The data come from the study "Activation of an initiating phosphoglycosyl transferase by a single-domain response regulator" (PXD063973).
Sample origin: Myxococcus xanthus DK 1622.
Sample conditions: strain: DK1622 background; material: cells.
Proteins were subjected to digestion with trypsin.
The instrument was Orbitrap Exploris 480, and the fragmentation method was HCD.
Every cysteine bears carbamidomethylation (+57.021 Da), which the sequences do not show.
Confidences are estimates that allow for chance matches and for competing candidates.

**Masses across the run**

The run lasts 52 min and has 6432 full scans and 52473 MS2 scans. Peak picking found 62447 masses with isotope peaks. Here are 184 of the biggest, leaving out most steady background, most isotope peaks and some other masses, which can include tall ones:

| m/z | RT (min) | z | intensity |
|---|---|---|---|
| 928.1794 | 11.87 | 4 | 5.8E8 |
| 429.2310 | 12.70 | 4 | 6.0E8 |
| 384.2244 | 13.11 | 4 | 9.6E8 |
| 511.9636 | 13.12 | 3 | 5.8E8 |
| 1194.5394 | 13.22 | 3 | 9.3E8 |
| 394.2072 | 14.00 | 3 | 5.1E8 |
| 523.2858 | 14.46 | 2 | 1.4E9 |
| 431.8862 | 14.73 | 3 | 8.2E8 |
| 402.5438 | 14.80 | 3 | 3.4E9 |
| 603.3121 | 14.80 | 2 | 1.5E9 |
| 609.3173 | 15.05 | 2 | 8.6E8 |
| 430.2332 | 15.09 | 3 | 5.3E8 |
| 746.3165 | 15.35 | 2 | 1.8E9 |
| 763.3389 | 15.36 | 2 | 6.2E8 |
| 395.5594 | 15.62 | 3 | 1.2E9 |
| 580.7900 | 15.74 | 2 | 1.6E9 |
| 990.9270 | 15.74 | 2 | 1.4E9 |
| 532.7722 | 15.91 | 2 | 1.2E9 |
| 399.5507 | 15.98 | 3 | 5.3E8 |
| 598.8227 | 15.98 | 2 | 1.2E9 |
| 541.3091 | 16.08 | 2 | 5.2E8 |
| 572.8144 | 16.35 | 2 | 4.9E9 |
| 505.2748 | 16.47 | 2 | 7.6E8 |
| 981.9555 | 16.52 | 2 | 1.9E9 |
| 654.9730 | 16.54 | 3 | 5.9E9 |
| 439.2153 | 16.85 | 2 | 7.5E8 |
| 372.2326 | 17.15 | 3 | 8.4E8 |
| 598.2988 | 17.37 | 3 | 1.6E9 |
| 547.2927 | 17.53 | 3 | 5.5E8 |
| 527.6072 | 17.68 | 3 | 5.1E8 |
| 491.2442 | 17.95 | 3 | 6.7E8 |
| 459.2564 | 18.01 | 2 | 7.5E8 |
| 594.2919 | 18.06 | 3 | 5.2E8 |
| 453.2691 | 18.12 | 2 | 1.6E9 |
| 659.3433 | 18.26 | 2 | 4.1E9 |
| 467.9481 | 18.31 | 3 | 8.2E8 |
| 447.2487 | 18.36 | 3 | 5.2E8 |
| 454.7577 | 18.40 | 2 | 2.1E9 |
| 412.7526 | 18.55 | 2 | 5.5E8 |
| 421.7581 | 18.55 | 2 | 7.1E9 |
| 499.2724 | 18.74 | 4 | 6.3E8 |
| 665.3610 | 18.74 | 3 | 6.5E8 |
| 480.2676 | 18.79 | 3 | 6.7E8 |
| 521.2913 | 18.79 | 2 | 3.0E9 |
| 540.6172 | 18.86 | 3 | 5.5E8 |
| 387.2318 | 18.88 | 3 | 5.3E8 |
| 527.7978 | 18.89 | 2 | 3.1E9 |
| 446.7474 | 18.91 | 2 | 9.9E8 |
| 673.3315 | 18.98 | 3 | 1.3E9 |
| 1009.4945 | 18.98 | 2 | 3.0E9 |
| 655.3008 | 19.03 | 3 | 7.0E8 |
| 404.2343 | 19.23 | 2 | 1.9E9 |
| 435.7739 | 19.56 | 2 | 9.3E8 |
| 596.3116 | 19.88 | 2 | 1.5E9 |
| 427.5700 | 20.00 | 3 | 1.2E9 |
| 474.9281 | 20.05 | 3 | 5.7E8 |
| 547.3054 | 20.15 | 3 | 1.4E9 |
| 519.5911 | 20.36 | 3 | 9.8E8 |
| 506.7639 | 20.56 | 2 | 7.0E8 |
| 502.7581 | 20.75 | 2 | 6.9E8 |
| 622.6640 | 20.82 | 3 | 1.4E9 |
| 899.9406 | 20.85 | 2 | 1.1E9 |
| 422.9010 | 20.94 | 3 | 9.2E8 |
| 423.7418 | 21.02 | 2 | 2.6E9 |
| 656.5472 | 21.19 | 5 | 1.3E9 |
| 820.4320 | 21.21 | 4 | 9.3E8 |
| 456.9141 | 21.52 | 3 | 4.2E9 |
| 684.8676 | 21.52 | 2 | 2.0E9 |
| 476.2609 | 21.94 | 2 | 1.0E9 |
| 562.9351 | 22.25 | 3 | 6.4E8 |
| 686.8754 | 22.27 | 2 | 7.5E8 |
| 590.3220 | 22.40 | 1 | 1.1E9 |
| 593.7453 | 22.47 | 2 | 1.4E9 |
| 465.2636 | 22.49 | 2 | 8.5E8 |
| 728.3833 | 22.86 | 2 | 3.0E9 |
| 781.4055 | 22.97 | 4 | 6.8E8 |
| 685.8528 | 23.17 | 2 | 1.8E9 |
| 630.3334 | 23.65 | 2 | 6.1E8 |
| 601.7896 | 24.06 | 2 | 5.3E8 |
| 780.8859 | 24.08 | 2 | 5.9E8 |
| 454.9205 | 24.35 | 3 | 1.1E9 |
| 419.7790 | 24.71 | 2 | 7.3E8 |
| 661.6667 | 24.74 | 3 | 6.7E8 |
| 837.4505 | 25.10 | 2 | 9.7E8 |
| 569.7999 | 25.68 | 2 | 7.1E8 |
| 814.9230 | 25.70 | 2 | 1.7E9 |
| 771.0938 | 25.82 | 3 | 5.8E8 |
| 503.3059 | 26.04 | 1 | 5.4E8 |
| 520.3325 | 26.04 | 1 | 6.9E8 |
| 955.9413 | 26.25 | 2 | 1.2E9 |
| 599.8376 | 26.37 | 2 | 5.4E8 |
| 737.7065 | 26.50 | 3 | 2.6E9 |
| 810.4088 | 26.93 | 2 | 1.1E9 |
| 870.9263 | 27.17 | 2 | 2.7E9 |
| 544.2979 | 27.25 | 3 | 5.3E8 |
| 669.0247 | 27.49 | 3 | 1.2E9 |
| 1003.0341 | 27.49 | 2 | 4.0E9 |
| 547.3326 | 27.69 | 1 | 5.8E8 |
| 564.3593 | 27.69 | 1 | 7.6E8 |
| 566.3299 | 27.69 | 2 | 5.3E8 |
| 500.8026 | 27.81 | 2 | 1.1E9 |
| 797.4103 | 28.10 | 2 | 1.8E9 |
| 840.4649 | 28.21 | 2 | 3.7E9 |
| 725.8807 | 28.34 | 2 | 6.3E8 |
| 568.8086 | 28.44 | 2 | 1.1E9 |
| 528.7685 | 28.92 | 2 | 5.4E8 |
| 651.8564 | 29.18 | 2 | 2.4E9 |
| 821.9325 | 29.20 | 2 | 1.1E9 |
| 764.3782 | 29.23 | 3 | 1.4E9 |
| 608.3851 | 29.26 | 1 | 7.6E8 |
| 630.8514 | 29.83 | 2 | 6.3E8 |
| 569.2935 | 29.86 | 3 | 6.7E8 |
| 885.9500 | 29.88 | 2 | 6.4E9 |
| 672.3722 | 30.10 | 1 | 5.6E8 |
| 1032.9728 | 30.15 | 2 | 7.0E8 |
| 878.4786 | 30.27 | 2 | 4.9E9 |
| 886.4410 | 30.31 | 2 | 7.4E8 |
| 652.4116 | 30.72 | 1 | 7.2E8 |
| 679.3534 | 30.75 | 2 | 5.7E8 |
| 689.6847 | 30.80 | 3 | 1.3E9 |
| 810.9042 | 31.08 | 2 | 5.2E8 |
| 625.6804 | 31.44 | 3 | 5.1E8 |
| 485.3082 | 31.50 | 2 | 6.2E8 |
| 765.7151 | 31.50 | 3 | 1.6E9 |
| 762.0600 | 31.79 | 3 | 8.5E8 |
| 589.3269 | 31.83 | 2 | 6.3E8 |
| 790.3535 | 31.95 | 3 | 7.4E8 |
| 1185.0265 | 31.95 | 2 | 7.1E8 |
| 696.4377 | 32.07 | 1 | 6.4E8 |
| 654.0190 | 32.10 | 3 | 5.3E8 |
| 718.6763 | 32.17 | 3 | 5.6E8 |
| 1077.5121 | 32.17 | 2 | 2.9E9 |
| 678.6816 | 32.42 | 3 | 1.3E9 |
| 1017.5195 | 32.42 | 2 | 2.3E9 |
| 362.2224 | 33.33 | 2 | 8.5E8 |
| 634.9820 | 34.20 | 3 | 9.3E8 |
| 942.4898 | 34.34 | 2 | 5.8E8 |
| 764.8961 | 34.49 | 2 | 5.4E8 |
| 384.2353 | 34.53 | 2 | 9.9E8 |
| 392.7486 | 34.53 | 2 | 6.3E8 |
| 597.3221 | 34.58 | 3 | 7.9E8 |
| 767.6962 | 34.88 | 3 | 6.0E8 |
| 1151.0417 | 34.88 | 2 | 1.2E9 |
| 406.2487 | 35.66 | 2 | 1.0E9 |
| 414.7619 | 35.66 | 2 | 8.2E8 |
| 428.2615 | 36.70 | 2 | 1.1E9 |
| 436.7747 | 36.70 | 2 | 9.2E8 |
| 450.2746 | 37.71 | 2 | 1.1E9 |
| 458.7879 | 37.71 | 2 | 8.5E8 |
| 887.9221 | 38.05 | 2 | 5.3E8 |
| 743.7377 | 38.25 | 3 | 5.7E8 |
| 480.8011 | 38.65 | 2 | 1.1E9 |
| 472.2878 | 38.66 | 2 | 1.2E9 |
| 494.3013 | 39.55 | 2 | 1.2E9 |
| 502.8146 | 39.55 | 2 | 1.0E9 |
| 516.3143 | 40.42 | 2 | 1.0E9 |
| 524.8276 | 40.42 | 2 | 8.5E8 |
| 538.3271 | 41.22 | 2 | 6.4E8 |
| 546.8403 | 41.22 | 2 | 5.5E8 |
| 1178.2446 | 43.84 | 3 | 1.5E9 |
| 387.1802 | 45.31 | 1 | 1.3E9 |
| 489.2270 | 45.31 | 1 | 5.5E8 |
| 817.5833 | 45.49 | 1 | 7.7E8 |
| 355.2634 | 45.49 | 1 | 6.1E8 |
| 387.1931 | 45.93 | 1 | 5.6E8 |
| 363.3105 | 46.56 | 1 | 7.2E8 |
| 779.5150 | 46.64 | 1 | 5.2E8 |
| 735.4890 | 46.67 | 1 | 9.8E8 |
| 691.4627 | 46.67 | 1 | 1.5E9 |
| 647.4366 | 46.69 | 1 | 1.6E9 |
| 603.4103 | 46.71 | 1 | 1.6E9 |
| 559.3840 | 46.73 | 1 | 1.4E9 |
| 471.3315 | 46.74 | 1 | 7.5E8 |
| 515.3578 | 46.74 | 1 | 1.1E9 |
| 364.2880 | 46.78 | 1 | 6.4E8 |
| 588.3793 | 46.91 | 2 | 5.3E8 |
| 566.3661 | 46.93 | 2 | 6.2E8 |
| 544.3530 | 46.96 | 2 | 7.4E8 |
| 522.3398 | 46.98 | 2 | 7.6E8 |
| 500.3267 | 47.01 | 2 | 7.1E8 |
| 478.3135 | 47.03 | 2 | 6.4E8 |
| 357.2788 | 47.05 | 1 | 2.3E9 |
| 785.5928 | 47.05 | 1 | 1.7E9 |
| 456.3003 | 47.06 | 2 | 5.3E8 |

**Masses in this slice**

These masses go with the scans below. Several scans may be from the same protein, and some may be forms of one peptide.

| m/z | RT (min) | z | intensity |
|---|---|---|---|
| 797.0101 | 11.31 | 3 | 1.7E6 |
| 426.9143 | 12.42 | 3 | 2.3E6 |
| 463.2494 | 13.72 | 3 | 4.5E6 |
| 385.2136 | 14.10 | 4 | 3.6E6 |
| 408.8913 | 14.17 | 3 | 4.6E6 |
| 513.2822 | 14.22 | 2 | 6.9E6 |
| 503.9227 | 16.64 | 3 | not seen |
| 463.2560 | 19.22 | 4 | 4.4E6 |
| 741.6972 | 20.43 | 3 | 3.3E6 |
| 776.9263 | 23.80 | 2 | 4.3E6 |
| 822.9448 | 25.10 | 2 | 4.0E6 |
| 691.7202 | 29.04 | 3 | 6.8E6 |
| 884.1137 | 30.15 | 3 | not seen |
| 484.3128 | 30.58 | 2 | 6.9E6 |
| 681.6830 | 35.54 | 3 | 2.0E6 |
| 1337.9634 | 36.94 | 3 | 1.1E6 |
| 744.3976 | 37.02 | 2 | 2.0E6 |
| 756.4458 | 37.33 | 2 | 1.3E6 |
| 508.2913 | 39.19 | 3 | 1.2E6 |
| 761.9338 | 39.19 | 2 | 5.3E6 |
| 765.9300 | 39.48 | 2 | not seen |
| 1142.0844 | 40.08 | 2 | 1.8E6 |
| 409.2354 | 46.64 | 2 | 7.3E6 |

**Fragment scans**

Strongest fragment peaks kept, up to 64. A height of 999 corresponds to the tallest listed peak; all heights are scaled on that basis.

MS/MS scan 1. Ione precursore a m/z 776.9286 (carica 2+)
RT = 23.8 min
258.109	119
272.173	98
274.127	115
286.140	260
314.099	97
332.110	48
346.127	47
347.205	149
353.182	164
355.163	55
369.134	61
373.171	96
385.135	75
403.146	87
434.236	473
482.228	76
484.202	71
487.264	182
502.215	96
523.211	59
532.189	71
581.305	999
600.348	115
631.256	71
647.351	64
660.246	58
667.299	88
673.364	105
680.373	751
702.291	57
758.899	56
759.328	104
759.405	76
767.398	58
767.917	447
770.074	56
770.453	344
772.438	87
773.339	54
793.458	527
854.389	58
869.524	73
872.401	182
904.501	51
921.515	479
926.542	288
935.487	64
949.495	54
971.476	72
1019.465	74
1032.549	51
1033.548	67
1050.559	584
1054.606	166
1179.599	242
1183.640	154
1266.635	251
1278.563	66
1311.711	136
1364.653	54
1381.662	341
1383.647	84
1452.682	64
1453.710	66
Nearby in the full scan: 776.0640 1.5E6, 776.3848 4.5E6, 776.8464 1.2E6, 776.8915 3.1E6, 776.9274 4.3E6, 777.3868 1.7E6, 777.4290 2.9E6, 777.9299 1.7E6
Interpretation: QLQEQGVGLLGGTPR [very high]
Peaks accounted for: 272.173 [y2] | 487.264 [y5] | 600.348 [y6] | 770.453 [y8] | 869.524 [y9] | 926.542 [y10] | 1054.606 [y11] | 1183.640 [y12] | 1311.711 [y13] | 647.351 [y13-18^2] | 353.182 [b3-17] | 482.228 [b4-17] | 667.299 [b6-17] | 935.487 [b9-18] | 767.917 [parent-18^2]
Probably mixed in: VADSEEQLVFSTAR, 2+, precursor 776.38. Ions: 286.140 [b3] | 347.205 [y3] | 373.171 [b4] | 434.236 [y4] | 502.215 [b5] | 581.305 [y5] | 631.256 [b6] | 680.373 [y6] | 793.458 [y7] | 872.401 [b8] | 921.515 [y8] | 971.476 [b9] | 1050.559 [y9] | 1179.599 [y10] | 1266.635 [y11] | 1381.662 [y12]

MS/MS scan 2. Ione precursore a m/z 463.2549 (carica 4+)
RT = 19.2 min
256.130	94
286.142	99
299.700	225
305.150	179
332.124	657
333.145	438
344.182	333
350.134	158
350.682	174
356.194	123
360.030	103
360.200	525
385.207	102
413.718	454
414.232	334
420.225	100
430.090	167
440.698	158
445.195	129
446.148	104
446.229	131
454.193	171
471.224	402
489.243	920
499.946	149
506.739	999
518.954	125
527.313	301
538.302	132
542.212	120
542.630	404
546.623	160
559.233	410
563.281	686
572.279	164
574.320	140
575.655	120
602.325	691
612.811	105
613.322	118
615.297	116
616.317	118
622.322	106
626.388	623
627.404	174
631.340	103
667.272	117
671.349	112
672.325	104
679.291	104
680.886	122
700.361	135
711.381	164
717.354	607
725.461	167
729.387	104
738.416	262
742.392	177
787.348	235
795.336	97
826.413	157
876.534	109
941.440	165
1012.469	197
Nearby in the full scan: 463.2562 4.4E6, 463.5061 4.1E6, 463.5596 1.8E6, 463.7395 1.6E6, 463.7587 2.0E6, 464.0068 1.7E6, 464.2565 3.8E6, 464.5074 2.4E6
Interpretation: VLKADVVIADDHDIQAK [very high]
Peaks accounted for: 574.320 [y5] | 711.381 [y6] | 356.194 [y6^2] | 826.413 [y7] | 941.440 [y8] | 471.224 [y8^2] | 1012.469 [y9] | 506.739 [y9^2] | 563.281 [y10^2] | 612.811 [y11^2] | 546.623 [y15^3] | 527.313 [b5] | 626.388 [b6] | 725.461 [b7] | 286.142 [ADV internal] | 385.207 [ADVV internal] | 414.232 [KADV internal]

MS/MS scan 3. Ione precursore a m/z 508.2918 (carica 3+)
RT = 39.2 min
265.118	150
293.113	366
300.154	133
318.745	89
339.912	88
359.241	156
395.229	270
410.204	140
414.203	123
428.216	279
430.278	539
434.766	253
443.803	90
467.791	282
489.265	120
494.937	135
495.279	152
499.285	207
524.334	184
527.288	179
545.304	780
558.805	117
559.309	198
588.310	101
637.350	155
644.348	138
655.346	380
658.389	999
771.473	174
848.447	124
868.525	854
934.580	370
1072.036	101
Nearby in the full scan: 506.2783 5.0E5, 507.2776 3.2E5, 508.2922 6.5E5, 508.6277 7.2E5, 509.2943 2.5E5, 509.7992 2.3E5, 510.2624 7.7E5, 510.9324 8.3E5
Interpretation: AGALDVQPLLDALAR [very high]
Peaks accounted for: 359.241 [y3] | 430.278 [y4] | 545.304 [y5] | 658.389 [y6] | 771.473 [y7] | 868.525 [y8] | 434.766 [y8^2] | 428.216 [b5] | 527.288 [b6] | 655.346 [b7] | 410.204 [b5-18] | 848.447 [b9-17] | 499.285 [a6] | 300.154 [ALD internal]

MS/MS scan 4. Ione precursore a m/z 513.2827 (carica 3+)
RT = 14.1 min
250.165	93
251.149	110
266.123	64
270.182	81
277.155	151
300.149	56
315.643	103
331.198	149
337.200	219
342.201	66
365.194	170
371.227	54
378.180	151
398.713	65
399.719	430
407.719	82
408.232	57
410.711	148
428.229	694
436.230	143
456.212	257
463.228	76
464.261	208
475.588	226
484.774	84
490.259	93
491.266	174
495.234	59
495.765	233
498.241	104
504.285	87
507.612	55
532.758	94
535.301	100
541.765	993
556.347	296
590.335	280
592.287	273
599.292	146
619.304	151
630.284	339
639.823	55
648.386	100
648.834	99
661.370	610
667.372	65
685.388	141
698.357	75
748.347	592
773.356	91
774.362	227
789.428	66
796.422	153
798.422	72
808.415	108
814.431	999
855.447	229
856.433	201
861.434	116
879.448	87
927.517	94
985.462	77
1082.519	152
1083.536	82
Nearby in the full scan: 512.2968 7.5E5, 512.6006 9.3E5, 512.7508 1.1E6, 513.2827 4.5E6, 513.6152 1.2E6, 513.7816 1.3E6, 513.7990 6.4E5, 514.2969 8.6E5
Interpretation: IKLTPEGTVTHEGR [very high]
Peaks accounted for: 498.241 [y4] | 599.292 [y5] | 300.149 [y5^2] | 698.357 [y6] | 856.433 [y8] | 985.462 [y9] | 1082.519 [y10] | 541.765 [y10^2] | 592.287 [y11^2] | 648.834 [y12^2] | 475.588 [y13^3] | 532.758 [y10-18^2] | 639.823 [y12-18^2] | 507.612 [parent-17^3]
Probably mixed in: GLGHAVLCAK, 2+, precursor 513.28. Ions: 365.194 [b4] | 378.180 [y3] | 436.230 [b5] | 491.266 [y4] | 535.301 [b6] | 590.335 [y5] | 648.386 [b7] | 661.370 [y6] | 808.415 [b8] | 855.447 [y8] | 879.448 [b9]

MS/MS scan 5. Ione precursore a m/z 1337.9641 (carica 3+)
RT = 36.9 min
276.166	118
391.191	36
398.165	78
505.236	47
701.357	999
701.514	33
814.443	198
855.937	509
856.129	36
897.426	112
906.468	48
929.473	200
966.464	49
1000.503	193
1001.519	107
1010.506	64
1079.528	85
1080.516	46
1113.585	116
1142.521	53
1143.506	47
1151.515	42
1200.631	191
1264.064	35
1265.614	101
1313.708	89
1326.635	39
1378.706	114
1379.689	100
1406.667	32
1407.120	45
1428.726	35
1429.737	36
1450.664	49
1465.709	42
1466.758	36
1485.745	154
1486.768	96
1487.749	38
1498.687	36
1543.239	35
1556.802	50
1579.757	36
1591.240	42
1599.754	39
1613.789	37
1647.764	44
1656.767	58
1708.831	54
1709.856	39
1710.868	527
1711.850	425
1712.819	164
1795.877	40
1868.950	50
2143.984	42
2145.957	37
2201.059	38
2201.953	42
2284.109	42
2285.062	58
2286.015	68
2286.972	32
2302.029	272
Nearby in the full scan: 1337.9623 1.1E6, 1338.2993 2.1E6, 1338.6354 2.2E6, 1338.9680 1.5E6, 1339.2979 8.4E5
Interpretation: VAGNCDVLHLWLSNESSCTGTPGAGDLSLADIPVNDTR [very high]
Peaks accounted for: 276.166 [y2] | 391.191 [y3] | 505.236 [y4] | 701.357 [y6] | 814.443 [y7] | 929.473 [y8] | 1000.503 [y9] | 1113.585 [y10] | 1200.631 [y11] | 1313.708 [y12] | 1428.726 [y13] | 1485.745 [y14] | 1556.802 [y15] | 1613.789 [y16] | 1710.868 [y17] | 855.937 [y17^2] | 906.468 [y18^2] | 1868.950 [y19] | 966.464 [b9] | 1079.528 [b10] | 1265.614 [b11] | 1378.706 [b12] | 1465.709 [b13] | 1579.757 [b14] | 1708.831 [b15] | 1795.877 [b16] | 2143.984 [b19] | 2302.029 [b21] | 1151.515 [b21^2] | 1264.064 [b24^2] | 1599.754 [b31^2] | 1142.521 [b21-18^2] | 1591.240 [b31-17^2] | 1647.764 [b32-17^2] | 398.165 [PGAGD internal] | 1429.737 [y13 iso1]

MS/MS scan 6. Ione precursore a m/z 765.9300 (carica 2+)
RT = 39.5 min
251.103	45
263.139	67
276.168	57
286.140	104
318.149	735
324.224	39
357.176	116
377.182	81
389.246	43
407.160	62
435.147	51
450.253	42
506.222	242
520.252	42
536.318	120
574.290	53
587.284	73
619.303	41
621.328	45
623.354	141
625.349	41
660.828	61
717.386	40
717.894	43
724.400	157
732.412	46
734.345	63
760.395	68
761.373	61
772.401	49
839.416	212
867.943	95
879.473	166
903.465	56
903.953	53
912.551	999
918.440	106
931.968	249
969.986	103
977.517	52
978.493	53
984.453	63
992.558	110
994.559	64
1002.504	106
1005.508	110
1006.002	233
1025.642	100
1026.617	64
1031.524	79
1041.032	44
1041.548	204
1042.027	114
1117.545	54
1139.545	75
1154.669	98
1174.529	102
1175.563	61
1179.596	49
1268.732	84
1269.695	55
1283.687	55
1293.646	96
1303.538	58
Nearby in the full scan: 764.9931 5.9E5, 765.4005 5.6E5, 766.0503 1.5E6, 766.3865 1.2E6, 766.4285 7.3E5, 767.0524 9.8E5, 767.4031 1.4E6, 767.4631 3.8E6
Interpretation: VYNEIPTLAELLR [moderate]
Peaks accounted for: 912.551 [y8] | 1025.642 [y9] | 1154.669 [y10] | 1268.732 [y11] | 263.139 [b2] | 377.182 [b3] | 506.222 [b4] | 619.303 [b5] | 357.176 [NEI internal]

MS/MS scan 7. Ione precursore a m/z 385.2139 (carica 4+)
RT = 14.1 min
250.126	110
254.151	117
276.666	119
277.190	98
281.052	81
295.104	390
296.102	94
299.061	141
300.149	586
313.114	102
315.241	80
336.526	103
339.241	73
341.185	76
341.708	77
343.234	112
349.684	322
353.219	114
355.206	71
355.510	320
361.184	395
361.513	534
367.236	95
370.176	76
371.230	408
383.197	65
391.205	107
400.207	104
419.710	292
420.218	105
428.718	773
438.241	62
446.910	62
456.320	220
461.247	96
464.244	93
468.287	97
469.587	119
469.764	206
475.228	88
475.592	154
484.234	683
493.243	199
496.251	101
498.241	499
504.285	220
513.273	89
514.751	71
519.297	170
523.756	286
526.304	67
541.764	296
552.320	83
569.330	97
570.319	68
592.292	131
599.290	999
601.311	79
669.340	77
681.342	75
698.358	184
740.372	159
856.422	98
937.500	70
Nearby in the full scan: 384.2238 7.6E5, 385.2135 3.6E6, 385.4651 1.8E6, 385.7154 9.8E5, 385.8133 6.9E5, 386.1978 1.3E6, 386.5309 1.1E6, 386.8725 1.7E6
Same neutral mass as scan 4, in a different charge state and at about the same time. Shared peaks include scan 4's y4, y5, y5^2, y6, y8, y10^2, y11^2 and y13^3.
Interpretation: IKLTPEGTVTHEGR [very high]
Peaks accounted for: 361.184 [y3] | 498.241 [y4] | 599.290 [y5] | 300.149 [y5^2] | 698.358 [y6] | 349.684 [y6^2] | 400.207 [y7^2] | 856.422 [y8] | 428.718 [y8^2] | 493.243 [y9^2] | 541.764 [y10^2] | 361.513 [y10^3] | 592.292 [y11^2] | 475.592 [y13^3] | 456.320 [b4] | 277.190 [b5^2] | 341.708 [b6^2] | 681.342 [y6-17] | 391.205 [y7-18^2] | 419.710 [y8-18^2] | 484.234 [y9-18^2] | 343.234 [KLT internal]

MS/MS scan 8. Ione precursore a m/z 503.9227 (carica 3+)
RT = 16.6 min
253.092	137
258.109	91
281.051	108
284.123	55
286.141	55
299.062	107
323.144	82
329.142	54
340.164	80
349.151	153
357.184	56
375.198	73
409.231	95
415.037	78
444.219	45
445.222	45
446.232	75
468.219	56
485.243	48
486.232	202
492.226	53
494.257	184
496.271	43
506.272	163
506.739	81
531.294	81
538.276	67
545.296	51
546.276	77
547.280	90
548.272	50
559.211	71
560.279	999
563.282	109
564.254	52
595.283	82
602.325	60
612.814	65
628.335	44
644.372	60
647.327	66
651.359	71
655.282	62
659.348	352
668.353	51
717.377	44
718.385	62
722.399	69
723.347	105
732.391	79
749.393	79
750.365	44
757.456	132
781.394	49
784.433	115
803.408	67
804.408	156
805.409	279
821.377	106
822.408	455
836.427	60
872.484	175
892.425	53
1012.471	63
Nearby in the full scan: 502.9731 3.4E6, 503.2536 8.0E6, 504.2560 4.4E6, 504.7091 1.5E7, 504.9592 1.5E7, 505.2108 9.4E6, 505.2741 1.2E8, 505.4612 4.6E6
Compared with scan 2, this peptide measures about 340.24 Da lighter. Shared peaks include scan 2's y9, y9^2, y10^2 and y11^2. Moved by the same mass: that scan's b6 to 286.141 (b3 here).
Interpretation: ADVVIADDHDIQAK [low]
Peaks accounted for: 1012.471 [y9] | 506.739 [y9^2] | 563.282 [y10^2] | 612.814 [y11^2] | 286.141 [b3]

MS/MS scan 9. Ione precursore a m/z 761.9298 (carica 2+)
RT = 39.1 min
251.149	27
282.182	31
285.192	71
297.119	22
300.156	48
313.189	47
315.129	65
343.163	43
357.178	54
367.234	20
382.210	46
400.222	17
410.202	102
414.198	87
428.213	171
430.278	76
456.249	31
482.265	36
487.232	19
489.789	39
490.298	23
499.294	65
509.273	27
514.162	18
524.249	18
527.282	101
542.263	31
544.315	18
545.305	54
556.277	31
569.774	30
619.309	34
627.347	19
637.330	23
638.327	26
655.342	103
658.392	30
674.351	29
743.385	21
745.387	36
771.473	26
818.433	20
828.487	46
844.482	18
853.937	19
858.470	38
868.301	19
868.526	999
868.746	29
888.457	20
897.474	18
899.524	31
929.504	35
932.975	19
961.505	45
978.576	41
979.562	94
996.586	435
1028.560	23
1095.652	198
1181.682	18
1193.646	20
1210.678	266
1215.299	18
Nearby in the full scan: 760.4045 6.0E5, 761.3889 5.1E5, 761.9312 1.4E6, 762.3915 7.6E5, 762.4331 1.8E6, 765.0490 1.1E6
Same neutral mass as scan 3, at another charge and at about the same time. The peaks in common include that scan's b5, b6, b7, y4, y5, y6, y7 and y8.
Interpretation: AGALDVQPLLDALAR [very high]
Peaks accounted for: 430.278 [y4] | 545.305 [y5] | 658.392 [y6] | 771.473 [y7] | 868.526 [y8] | 996.586 [y9] | 1095.652 [y10] | 1210.678 [y11] | 313.189 [b4] | 428.213 [b5] | 527.282 [b6] | 655.342 [b7] | 979.562 [y9-17] | 489.789 [y9-18^2] | 1193.646 [y11-17] | 410.202 [b5-18] | 509.273 [b6-18] | 637.330 [b7-18] | 285.192 [a4] | 400.222 [a5] | 627.347 [a7] | 300.156 [ALD internal] | 343.163 [DVQ internal] | 357.178 [GALD internal] | 456.249 [LDVQ internal]

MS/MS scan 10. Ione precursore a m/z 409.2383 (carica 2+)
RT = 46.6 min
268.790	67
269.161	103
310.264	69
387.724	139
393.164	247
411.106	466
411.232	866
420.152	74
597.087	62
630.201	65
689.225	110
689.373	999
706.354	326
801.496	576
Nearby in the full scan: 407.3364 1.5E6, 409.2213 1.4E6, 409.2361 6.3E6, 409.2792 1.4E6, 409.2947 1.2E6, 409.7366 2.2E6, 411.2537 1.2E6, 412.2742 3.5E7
Interpretation: no peptide assigned

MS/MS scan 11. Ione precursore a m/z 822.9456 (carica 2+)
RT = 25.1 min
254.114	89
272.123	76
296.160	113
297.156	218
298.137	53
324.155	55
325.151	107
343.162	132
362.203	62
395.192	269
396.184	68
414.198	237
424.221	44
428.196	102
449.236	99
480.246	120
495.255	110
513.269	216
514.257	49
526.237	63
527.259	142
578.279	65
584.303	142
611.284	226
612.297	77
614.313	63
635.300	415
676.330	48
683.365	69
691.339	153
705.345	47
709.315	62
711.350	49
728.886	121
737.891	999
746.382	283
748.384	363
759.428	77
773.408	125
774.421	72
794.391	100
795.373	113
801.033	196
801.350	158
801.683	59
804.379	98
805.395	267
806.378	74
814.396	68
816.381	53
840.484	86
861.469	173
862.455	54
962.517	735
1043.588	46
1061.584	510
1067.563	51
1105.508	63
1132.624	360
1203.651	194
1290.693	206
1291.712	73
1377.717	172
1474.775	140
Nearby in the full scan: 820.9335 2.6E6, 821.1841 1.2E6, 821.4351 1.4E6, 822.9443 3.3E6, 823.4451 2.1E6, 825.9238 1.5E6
Interpretation: VAPSSAAVTILGESGTGK [very high]
Peaks accounted for: 362.203 [y4] | 449.236 [y5] | 578.279 [y6] | 635.300 [y7] | 748.384 [y8] | 861.469 [y9] | 962.517 [y10] | 1061.584 [y11] | 1132.624 [y12] | 1203.651 [y13] | 1290.693 [y14] | 1377.717 [y15] | 1474.775 [y16] | 737.891 [y16^2] | 773.408 [y17^2] | 513.269 [b6] | 584.303 [b7] | 728.886 [y16-18^2] | 424.221 [b5-18] | 495.255 [b6-18] | 254.114 [PSS-18 internal] | 272.123 [PSS internal] | 343.162 [APSS internal] | 414.198 [PSSAA internal]

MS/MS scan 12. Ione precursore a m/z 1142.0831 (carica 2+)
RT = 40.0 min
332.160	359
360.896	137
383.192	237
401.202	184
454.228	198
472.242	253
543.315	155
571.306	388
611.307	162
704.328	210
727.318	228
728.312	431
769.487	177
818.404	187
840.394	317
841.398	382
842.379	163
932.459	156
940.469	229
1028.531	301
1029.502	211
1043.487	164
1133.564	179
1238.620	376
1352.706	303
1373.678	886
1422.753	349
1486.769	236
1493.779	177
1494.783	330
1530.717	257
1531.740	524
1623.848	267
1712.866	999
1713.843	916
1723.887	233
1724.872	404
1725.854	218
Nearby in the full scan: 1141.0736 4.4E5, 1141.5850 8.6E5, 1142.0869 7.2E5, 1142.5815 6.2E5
Interpretation: ETGIAVPELPPGMTLEQMLEK [high]
Peaks accounted for: 1373.678 [y12] | 1486.769 [y13] | 1712.866 [y15] | 401.202 [b4] | 472.242 [b5] | 571.306 [b6] | 383.192 [b4-18] | 454.228 [b5-18] | 543.315 [a6] | 1133.564 [parent-17^2]

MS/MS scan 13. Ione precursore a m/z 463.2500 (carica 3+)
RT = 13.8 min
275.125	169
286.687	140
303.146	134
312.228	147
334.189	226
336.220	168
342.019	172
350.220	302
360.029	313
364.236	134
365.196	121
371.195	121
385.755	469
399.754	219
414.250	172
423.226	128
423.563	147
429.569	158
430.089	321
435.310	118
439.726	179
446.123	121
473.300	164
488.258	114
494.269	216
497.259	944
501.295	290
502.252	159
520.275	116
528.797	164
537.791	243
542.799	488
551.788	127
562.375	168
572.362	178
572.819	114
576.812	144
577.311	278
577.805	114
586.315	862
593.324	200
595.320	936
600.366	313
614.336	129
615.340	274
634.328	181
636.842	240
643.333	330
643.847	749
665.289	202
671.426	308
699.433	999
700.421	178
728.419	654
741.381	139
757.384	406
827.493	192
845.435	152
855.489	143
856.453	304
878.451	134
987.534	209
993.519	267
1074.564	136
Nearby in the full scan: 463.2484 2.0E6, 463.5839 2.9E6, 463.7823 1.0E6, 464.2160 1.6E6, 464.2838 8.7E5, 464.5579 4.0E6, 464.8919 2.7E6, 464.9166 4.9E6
Interpretation: TPPVHVTRPAESP [very high]
Peaks accounted for: 757.384 [y7] | 856.453 [y8] | 993.519 [y9] | 497.259 [y9^2] | 595.320 [y11^2] | 643.847 [y12^2] | 429.569 [y12^3] | 528.797 [b10^2] | 593.324 [b11^2] | 636.842 [b12^2] | 488.258 [y9-18^2] | 1074.564 [y10-18] | 537.791 [y10-18^2] | 586.315 [y11-18^2] | 334.189 [PVH internal]

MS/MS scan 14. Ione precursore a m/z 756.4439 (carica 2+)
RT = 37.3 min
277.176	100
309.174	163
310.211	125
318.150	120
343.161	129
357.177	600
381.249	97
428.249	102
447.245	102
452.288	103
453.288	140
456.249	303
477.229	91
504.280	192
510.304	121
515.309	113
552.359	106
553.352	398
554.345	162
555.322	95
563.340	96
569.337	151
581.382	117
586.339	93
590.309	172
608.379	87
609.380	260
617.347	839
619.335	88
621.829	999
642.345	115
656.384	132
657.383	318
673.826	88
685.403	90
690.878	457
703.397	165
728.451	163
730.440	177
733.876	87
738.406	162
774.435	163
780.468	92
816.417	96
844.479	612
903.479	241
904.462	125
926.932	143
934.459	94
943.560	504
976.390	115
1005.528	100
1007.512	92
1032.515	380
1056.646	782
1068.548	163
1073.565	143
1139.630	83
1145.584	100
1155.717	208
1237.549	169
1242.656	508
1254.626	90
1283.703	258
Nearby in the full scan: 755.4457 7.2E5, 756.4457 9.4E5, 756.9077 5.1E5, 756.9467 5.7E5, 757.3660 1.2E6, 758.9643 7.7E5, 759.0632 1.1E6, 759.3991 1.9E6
Interpretation: LDQVLVNLLTNAAK [high]
Peaks accounted for: 504.280 [y5] | 730.440 [y7] | 844.479 [y8] | 943.560 [y9] | 1056.646 [y10] | 1155.717 [y11] | 357.177 [b3] | 456.249 [b4] | 569.337 [b5] | 428.249 [a4] | 343.161 [DQV internal]
Probably mixed in: LGVPLEEALINMGR, 2+, precursor 756.41. Ions: 477.229 [y4] | 590.309 [y5] | 703.397 [y6] | 738.406 [b7] | 774.435 [y7] | 903.479 [y8] | 1032.515 [y9] | 1242.656 [y11]

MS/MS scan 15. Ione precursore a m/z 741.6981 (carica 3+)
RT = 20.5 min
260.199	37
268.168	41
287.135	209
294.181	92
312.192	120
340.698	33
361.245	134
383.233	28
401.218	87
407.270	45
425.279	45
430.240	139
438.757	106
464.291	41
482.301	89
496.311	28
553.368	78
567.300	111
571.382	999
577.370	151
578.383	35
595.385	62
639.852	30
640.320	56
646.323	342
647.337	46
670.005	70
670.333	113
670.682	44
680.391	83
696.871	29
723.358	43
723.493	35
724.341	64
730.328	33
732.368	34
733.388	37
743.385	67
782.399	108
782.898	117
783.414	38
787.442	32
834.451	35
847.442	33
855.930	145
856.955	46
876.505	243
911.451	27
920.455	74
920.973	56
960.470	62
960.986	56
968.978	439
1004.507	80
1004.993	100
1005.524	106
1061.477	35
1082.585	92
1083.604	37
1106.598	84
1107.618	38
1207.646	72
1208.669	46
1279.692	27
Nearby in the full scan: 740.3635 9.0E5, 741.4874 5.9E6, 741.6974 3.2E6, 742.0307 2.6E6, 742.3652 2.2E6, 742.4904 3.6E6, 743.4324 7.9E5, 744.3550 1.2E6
Interpretation: TNAPEFGNNATTEPVLHGPTR [very high]
Peaks accounted for: 430.240 [y4] | 567.300 [y5] | 680.391 [y6] | 340.698 [y6^2] | 876.505 [y8] | 438.757 [y8^2] | 1106.598 [y10] | 1207.646 [y11] | 639.852 [y12^2] | 696.871 [y13^2] | 782.399 [y15^2] | 855.930 [y16^2] | 920.455 [y17^2] | 968.978 [y18^2] | 646.323 [y18^3] | 1004.507 [y19^2] | 670.005 [y19^3] | 287.135 [b3] | 911.451 [y17-18^2] | 960.470 [y18-17^2] | 782.898 [y15^2 iso1]

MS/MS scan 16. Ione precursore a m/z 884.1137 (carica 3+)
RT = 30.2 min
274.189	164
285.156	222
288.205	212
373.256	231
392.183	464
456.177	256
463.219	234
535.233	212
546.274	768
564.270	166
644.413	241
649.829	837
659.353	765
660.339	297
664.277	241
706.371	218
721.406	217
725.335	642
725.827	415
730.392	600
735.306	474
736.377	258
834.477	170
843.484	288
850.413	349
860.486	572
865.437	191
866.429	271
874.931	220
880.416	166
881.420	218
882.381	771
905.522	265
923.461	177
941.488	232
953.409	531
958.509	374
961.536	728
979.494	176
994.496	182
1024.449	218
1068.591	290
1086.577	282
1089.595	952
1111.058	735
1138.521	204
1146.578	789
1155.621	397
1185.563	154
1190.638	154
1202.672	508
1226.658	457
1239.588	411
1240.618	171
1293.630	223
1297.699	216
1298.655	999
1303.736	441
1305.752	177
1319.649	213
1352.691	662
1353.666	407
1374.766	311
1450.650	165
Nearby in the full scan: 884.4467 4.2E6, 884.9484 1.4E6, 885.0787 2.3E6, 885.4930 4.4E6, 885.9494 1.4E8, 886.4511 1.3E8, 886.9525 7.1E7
Interpretation: GTTVAGQSITHGELPDGADLALGQWR [high]
Peaks accounted for: 546.274 [y4] | 659.353 [y5] | 730.392 [y6] | 843.484 [y7] | 958.509 [y8] | 1086.577 [y10] | 1298.655 [y12] | 649.829 [y12^2] | 706.371 [y13^2] | 1111.058 [y21^2] | 1146.578 [y22^2] | 1239.588 [b13] | 1352.691 [b14] | 941.488 [y8-17] | 456.177 [PDGAD internal]
Probably mixed in: DLYATLQTSEGTIVVR, 2+, precursor 883.47. Ions: 274.189 [y2] | 373.256 [y3] | 392.183 [b3] | 463.219 [b4] | 564.270 [b5] | 644.413 [y6] | 860.486 [y8] | 961.536 [y9] | 1089.595 [y10] | 1202.672 [y11] | 1374.766 [y13]

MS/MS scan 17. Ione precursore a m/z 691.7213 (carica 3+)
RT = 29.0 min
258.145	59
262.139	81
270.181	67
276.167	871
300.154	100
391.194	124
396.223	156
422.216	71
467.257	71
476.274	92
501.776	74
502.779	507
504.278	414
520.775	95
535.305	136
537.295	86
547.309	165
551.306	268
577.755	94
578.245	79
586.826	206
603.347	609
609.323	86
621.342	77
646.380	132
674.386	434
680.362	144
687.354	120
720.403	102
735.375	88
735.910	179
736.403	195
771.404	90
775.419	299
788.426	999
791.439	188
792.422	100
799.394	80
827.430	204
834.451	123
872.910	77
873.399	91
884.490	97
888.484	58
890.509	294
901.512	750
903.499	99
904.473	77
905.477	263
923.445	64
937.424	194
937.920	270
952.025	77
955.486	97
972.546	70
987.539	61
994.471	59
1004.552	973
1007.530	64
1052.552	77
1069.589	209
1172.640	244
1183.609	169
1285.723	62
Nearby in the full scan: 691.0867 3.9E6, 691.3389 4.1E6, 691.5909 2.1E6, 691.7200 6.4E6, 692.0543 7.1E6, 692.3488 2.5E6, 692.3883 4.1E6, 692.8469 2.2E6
Interpretation: VAVEAIHAVNPALNAVIDTR [very high]
Peaks accounted for: 276.167 [y2] | 391.194 [y3] | 504.278 [y4] | 603.347 [y5] | 674.386 [y6] | 788.426 [y7] | 901.512 [y8] | 972.546 [y9] | 1069.589 [y10] | 535.305 [y10^2] | 952.025 [y18^2] | 987.539 [y19^2] | 270.181 [b3] | 720.403 [b7] | 791.439 [b8] | 396.223 [b8^2] | 890.509 [b9] | 1004.552 [b10] | 502.779 [b10^2] | 551.306 [b11^2] | 1172.640 [b12] | 586.826 [b12^2] | 1285.723 [b13] | 735.910 [b15^2] | 771.404 [y7-17] | 884.490 [y8-17] | 300.154 [AVE internal] | 422.216 [HAVN internal]
Probably mixed in: MKDQAIVCNIGHFDNEIEVASLEK, 4+, precursor 690.84. Ions: 476.274 [y4] | 547.309 [y5] | 646.380 [y6] | 687.354 [b6] | 775.419 [y7]

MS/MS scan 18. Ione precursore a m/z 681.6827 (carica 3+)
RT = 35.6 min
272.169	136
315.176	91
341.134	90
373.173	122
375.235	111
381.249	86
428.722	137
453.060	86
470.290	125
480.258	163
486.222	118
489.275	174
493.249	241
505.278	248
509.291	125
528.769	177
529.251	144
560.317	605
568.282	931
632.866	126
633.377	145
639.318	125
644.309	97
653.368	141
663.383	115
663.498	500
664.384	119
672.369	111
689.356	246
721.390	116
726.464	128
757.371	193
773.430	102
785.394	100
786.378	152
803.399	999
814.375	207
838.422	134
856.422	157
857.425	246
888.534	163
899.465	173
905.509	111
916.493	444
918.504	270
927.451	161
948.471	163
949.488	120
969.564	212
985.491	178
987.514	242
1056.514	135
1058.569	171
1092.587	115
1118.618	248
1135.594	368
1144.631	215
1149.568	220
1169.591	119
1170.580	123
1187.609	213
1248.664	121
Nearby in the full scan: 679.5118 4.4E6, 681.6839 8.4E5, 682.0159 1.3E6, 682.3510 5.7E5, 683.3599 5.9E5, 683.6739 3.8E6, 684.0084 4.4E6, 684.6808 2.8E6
Interpretation: TVAQLDEVEAALNEANSLR [very high]
Peaks accounted for: 375.235 [y3] | 489.275 [y4] | 560.317 [y5] | 689.356 [y6] | 803.399 [y7] | 916.493 [y8] | 987.514 [y9] | 1058.569 [y10] | 1187.609 [y11] | 757.371 [b7] | 985.491 [b9] | 1056.514 [b10] | 785.394 [y7-18] | 786.378 [y7-17] | 899.465 [y8-17] | 1169.591 [y11-18] | 1170.580 [y11-17] | 838.422 [b8-18] | 486.222 [QLDE internal]

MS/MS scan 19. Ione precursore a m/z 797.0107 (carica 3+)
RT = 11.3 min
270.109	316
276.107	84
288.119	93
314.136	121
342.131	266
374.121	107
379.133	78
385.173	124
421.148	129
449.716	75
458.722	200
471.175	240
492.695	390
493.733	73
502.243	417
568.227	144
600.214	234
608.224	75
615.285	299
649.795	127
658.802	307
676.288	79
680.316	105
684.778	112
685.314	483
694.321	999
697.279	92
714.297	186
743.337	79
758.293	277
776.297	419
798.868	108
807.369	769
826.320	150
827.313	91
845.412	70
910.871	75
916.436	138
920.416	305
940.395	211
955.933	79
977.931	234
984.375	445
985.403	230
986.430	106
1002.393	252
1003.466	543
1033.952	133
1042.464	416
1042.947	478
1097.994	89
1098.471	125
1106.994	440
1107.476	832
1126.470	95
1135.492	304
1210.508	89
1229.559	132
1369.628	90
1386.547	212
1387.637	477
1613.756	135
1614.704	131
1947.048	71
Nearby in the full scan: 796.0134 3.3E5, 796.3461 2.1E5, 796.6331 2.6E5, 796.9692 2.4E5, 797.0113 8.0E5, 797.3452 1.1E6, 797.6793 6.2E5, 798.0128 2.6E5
Interpretation: KKPSDSDSASPESAPEPEDEEGT [very high]
Peaks accounted for: 776.297 [y7] | 1002.393 [y9] | 1386.547 [y13] | 845.412 [b8] | 916.436 [b9] | 458.722 [b9^2] | 1003.466 [b10] | 502.243 [b10^2] | 1229.559 [b12] | 615.285 [b12^2] | 658.802 [b13^2] | 1387.637 [b14] | 694.321 [b14^2] | 1613.756 [b16] | 807.369 [b16^2] | 920.416 [b18^2] | 977.931 [b19^2] | 1042.464 [b20^2] | 1135.492 [b22^2] | 288.119 [y3-18] | 758.293 [y7-18] | 984.375 [y9-18] | 449.716 [b9-18^2] | 986.430 [b10-17] | 493.733 [b10-17^2] | 649.795 [b13-18^2] | 1369.628 [b14-18] | 685.314 [b14-18^2] | 798.868 [b16-17^2] | 1033.952 [b20-17^2] | 1098.471 [b21-17^2] | 1126.470 [b22-18^2] | 314.136 [SPE internal] | 342.131 [PED internal] | 374.121 [EDE internal] | 385.173 [ASPE internal] | 471.175 [EPED internal] | 568.227 [PEPED internal] | 600.214 [PEDEE internal]

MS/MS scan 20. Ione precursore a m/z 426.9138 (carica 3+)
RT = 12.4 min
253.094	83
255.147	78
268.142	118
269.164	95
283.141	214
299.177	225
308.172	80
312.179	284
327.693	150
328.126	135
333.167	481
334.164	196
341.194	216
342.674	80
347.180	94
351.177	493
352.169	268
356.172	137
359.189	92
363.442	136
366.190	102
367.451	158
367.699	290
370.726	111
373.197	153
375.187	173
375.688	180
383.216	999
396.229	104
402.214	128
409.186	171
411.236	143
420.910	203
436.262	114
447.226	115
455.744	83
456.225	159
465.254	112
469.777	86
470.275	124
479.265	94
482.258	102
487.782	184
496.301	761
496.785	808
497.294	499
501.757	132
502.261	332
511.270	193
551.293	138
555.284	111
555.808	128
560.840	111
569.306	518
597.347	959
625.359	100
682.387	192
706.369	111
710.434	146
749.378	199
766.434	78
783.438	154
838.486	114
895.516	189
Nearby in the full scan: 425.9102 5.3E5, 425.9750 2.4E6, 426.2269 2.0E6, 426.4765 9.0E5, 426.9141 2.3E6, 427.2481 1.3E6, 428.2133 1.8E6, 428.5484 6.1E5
Interpretation: GTKPGGALTLAHR [very high]
Peaks accounted for: 312.179 [y2] | 383.216 [y3] | 496.301 [y4] | 597.347 [y5] | 299.177 [y5^2] | 710.434 [y6] | 838.486 [y8] | 895.516 [y9] | 496.785 [y10^2] | 560.840 [y11^2] | 569.306 [b7] | 682.387 [b8] | 783.438 [b9] | 366.190 [y3-17] | 411.236 [y8-17^2] | 487.782 [y10-18^2] | 269.164 [b3-18] | 551.293 [b7-18] | 420.910 [parent-18^3] | 283.141 [PGGA internal]

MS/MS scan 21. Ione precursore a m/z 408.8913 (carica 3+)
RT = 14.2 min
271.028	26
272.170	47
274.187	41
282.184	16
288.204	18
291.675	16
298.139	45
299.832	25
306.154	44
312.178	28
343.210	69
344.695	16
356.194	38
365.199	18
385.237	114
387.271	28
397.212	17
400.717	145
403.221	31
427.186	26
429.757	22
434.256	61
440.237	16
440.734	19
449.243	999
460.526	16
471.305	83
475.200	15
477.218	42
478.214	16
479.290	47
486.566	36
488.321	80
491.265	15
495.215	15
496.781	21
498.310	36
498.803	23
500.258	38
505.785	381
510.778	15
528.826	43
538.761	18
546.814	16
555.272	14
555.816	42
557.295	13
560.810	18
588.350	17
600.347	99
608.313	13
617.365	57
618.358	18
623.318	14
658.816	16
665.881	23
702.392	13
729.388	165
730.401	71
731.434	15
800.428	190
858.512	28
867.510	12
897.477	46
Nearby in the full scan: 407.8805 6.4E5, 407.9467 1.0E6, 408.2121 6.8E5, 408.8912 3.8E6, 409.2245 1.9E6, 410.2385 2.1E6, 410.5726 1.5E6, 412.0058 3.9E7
Interpretation: DVLPAEEKAPR [very high]
Peaks accounted for: 272.170 [y2] | 343.210 [y3] | 471.305 [y4] | 600.347 [y5] | 729.388 [y6] | 365.199 [y6^2] | 800.428 [y7] | 400.717 [y7^2] | 897.477 [y8] | 449.243 [y8^2] | 299.832 [y8^3] | 505.785 [y9^2] | 291.675 [y5-18^2] | 356.194 [y6-18^2] | 440.237 [y8-18^2] | 440.734 [y8-17^2] | 496.781 [y9-18^2] | 282.184 [LPA internal] | 298.139 [PAE internal] | 427.186 [PAEE internal]

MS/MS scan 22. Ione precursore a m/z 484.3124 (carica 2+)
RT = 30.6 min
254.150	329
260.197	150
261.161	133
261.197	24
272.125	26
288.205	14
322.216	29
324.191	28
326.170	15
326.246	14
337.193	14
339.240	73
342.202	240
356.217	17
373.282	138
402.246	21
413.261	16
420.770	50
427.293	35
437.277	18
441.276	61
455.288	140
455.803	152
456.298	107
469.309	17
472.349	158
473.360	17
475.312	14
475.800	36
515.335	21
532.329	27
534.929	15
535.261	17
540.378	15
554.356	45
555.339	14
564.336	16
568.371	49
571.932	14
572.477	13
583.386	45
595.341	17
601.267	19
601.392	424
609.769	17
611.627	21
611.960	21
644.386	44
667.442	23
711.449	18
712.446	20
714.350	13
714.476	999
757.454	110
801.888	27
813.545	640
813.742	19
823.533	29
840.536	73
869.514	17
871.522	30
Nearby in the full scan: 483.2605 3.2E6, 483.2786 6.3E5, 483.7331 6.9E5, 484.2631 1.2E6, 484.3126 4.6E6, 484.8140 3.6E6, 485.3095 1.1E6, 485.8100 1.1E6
Interpretation: GPVIEVLLK [very high]
Peaks accounted for: 260.197 [y2] | 373.282 [y3] | 472.349 [y4] | 601.392 [y5] | 714.476 [y6] | 813.545 [y7] | 455.803 [y8^2] | 254.150 [b3] | 595.341 [b6] | 583.386 [y5-18] | 475.312 [parent-18^2] | 475.800 [parent-17^2] | 324.191 [VIE-18 internal] | 342.202 [VIE internal]
Probably mixed in: LVLELLNR, 2+, precursor 485.31. Ions: 326.246 [b3] | 402.246 [y3] | 455.288 [b4] | 568.371 [b5] | 757.454 [y6]

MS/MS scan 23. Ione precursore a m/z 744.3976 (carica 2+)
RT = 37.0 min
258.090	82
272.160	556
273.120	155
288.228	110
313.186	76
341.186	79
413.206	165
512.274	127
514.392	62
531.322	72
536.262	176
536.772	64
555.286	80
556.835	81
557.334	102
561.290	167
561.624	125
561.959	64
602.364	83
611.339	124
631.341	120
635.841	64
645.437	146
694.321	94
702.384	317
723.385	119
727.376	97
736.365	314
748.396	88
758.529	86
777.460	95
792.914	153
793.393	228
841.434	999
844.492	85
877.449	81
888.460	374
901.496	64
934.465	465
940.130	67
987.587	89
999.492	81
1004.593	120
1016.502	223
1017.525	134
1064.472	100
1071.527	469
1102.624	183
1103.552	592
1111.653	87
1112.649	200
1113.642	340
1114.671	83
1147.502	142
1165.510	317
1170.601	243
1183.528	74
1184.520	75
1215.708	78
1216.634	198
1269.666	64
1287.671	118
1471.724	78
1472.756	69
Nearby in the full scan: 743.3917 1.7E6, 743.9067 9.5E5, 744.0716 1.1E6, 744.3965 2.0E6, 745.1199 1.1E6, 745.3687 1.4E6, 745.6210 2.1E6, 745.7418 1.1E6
Interpretation: SLALSQWAEDLVR [very high]
Peaks accounted for: 631.341 [y5] | 702.384 [y6] | 888.460 [y7] | 1103.552 [y9] | 1216.634 [y10] | 1287.671 [y11] | 272.160 [b3] | 999.492 [y8-17] | 1269.666 [y11-18]
Probably mixed in: AAEDAVHVDSSTIPLSDVVHGMESEILR, 4+, precursor 745.12. Ions: 694.321 [b7] | 877.449 [y7] | 934.465 [y8] | 1071.527 [y9] | 1170.601 [y10] | 1183.528 [b12] | 1471.724 [y13]

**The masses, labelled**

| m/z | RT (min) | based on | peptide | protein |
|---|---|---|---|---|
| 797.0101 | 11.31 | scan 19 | KKPSDSDSASPESAPEPEDEEGT | Uncharacterized protein (Q1DCE8) |
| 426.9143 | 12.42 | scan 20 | GTKPGGALTLAHR | Uncharacterized protein (Q1CX27) |
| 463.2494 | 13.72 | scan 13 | TPPVHVTRPAESP | Amidase family protein (Q1D8G0) |
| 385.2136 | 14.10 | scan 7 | IKLTPEGTVTHEGR | Uncharacterized protein (Q1DCE8) |
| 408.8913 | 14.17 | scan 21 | DVLPAEEKAPR | Uncharacterized protein (Q1CX27) |
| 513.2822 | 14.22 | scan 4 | IKLTPEGTVTHEGR | Uncharacterized protein (Q1DCE8) |
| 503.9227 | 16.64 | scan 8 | ADVVIADDHDIQAK (uncertain) | Uncharacterized protein (Q1CX27), if the peptide is right |
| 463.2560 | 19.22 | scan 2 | VLKADVVIADDHDIQAK | Uncharacterized protein (Q1CX27) |
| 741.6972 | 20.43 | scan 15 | TNAPEFGNNATTEPVLHGPTR | Amidase family protein (Q1D8G0) |
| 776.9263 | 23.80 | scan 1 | QLQEQGVGLLGGTPR | Glycosyl transferase, group 2 family protein (Q1CXH2) |
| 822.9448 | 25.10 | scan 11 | VAPSSAAVTILGESGTGK | Sigma-54 dependent transcriptional regulator, Fis family (Q1D9F3) |
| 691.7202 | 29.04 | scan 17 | VAVEAIHAVNPALNAVIDTR | Amidase family protein (Q1D8G0) |
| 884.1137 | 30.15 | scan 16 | GTTVAGQSITHGELPDGADLALGQWR | Sigma-54 dependent transcriptional regulator, Fis family (Q1D9F3) |
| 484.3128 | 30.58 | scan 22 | GPVIEVLLK | Uncharacterized protein (Q1CX27) |
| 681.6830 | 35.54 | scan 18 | TVAQLDEVEAALNEANSLR | Uncharacterized protein (Q1CX27) |
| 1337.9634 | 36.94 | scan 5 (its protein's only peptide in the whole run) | VAGNCDVLHLWLSNESSCTGTPGAGDLSLADIPVNDTR | Fibronectin type III domain protein (Q1D993) (rests on one peptide) |
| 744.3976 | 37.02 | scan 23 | SLALSQWAEDLVR | Uncharacterized protein (Q1CX27) |
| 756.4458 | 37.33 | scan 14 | LDQVLVNLLTNAAK | histidine kinase (Q1DED5) |
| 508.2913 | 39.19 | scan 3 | AGALDVQPLLDALAR | Uncharacterized protein (Q1CX27) |
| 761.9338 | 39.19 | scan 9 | AGALDVQPLLDALAR | Uncharacterized protein (Q1CX27) |
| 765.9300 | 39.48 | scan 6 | VYNEIPTLAELLR (uncertain) | Glycosyl transferase, group 2 family protein (Q1CXH2), if the peptide is right |
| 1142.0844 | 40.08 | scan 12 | ETGIAVPELPPGMTLEQMLEK | Sigma-54 dependent transcriptional regulator, Fis family (Q1D9F3) |
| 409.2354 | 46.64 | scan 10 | unknown | - |

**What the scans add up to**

- Scans 2, 3, 9, 18, 20, 21, 22 and 23: 7 peptides of Uncharacterized protein (MXAN_6932, Q1CX27). These scans cover residues 96-108, 111-123, 127-145, 386-394, 434-448, 506-516 and 603-619 of its 669 residues. Scan 8 may belong here too.
- Scans 4, 7 and 19: 2 peptides of Uncharacterized protein (MXAN_1418, Q1DCE8). These scans cover residues 212-225 and 356-378 of its 378 residues.
- Scans 11, 12 and 16: 3 peptides of Sigma-54 dependent transcriptional regulator, Fis family (MXAN_2501, Q1D9F3). These scans cover residues 63-88, 248-265 and 479-499 of its 546 residues.
- Scans 13, 15 and 17: 3 peptides of Amidase family protein (MXAN_2852, Q1D8G0). These scans cover residues 31-50, 119-139 and 472-484 of its 484 residues.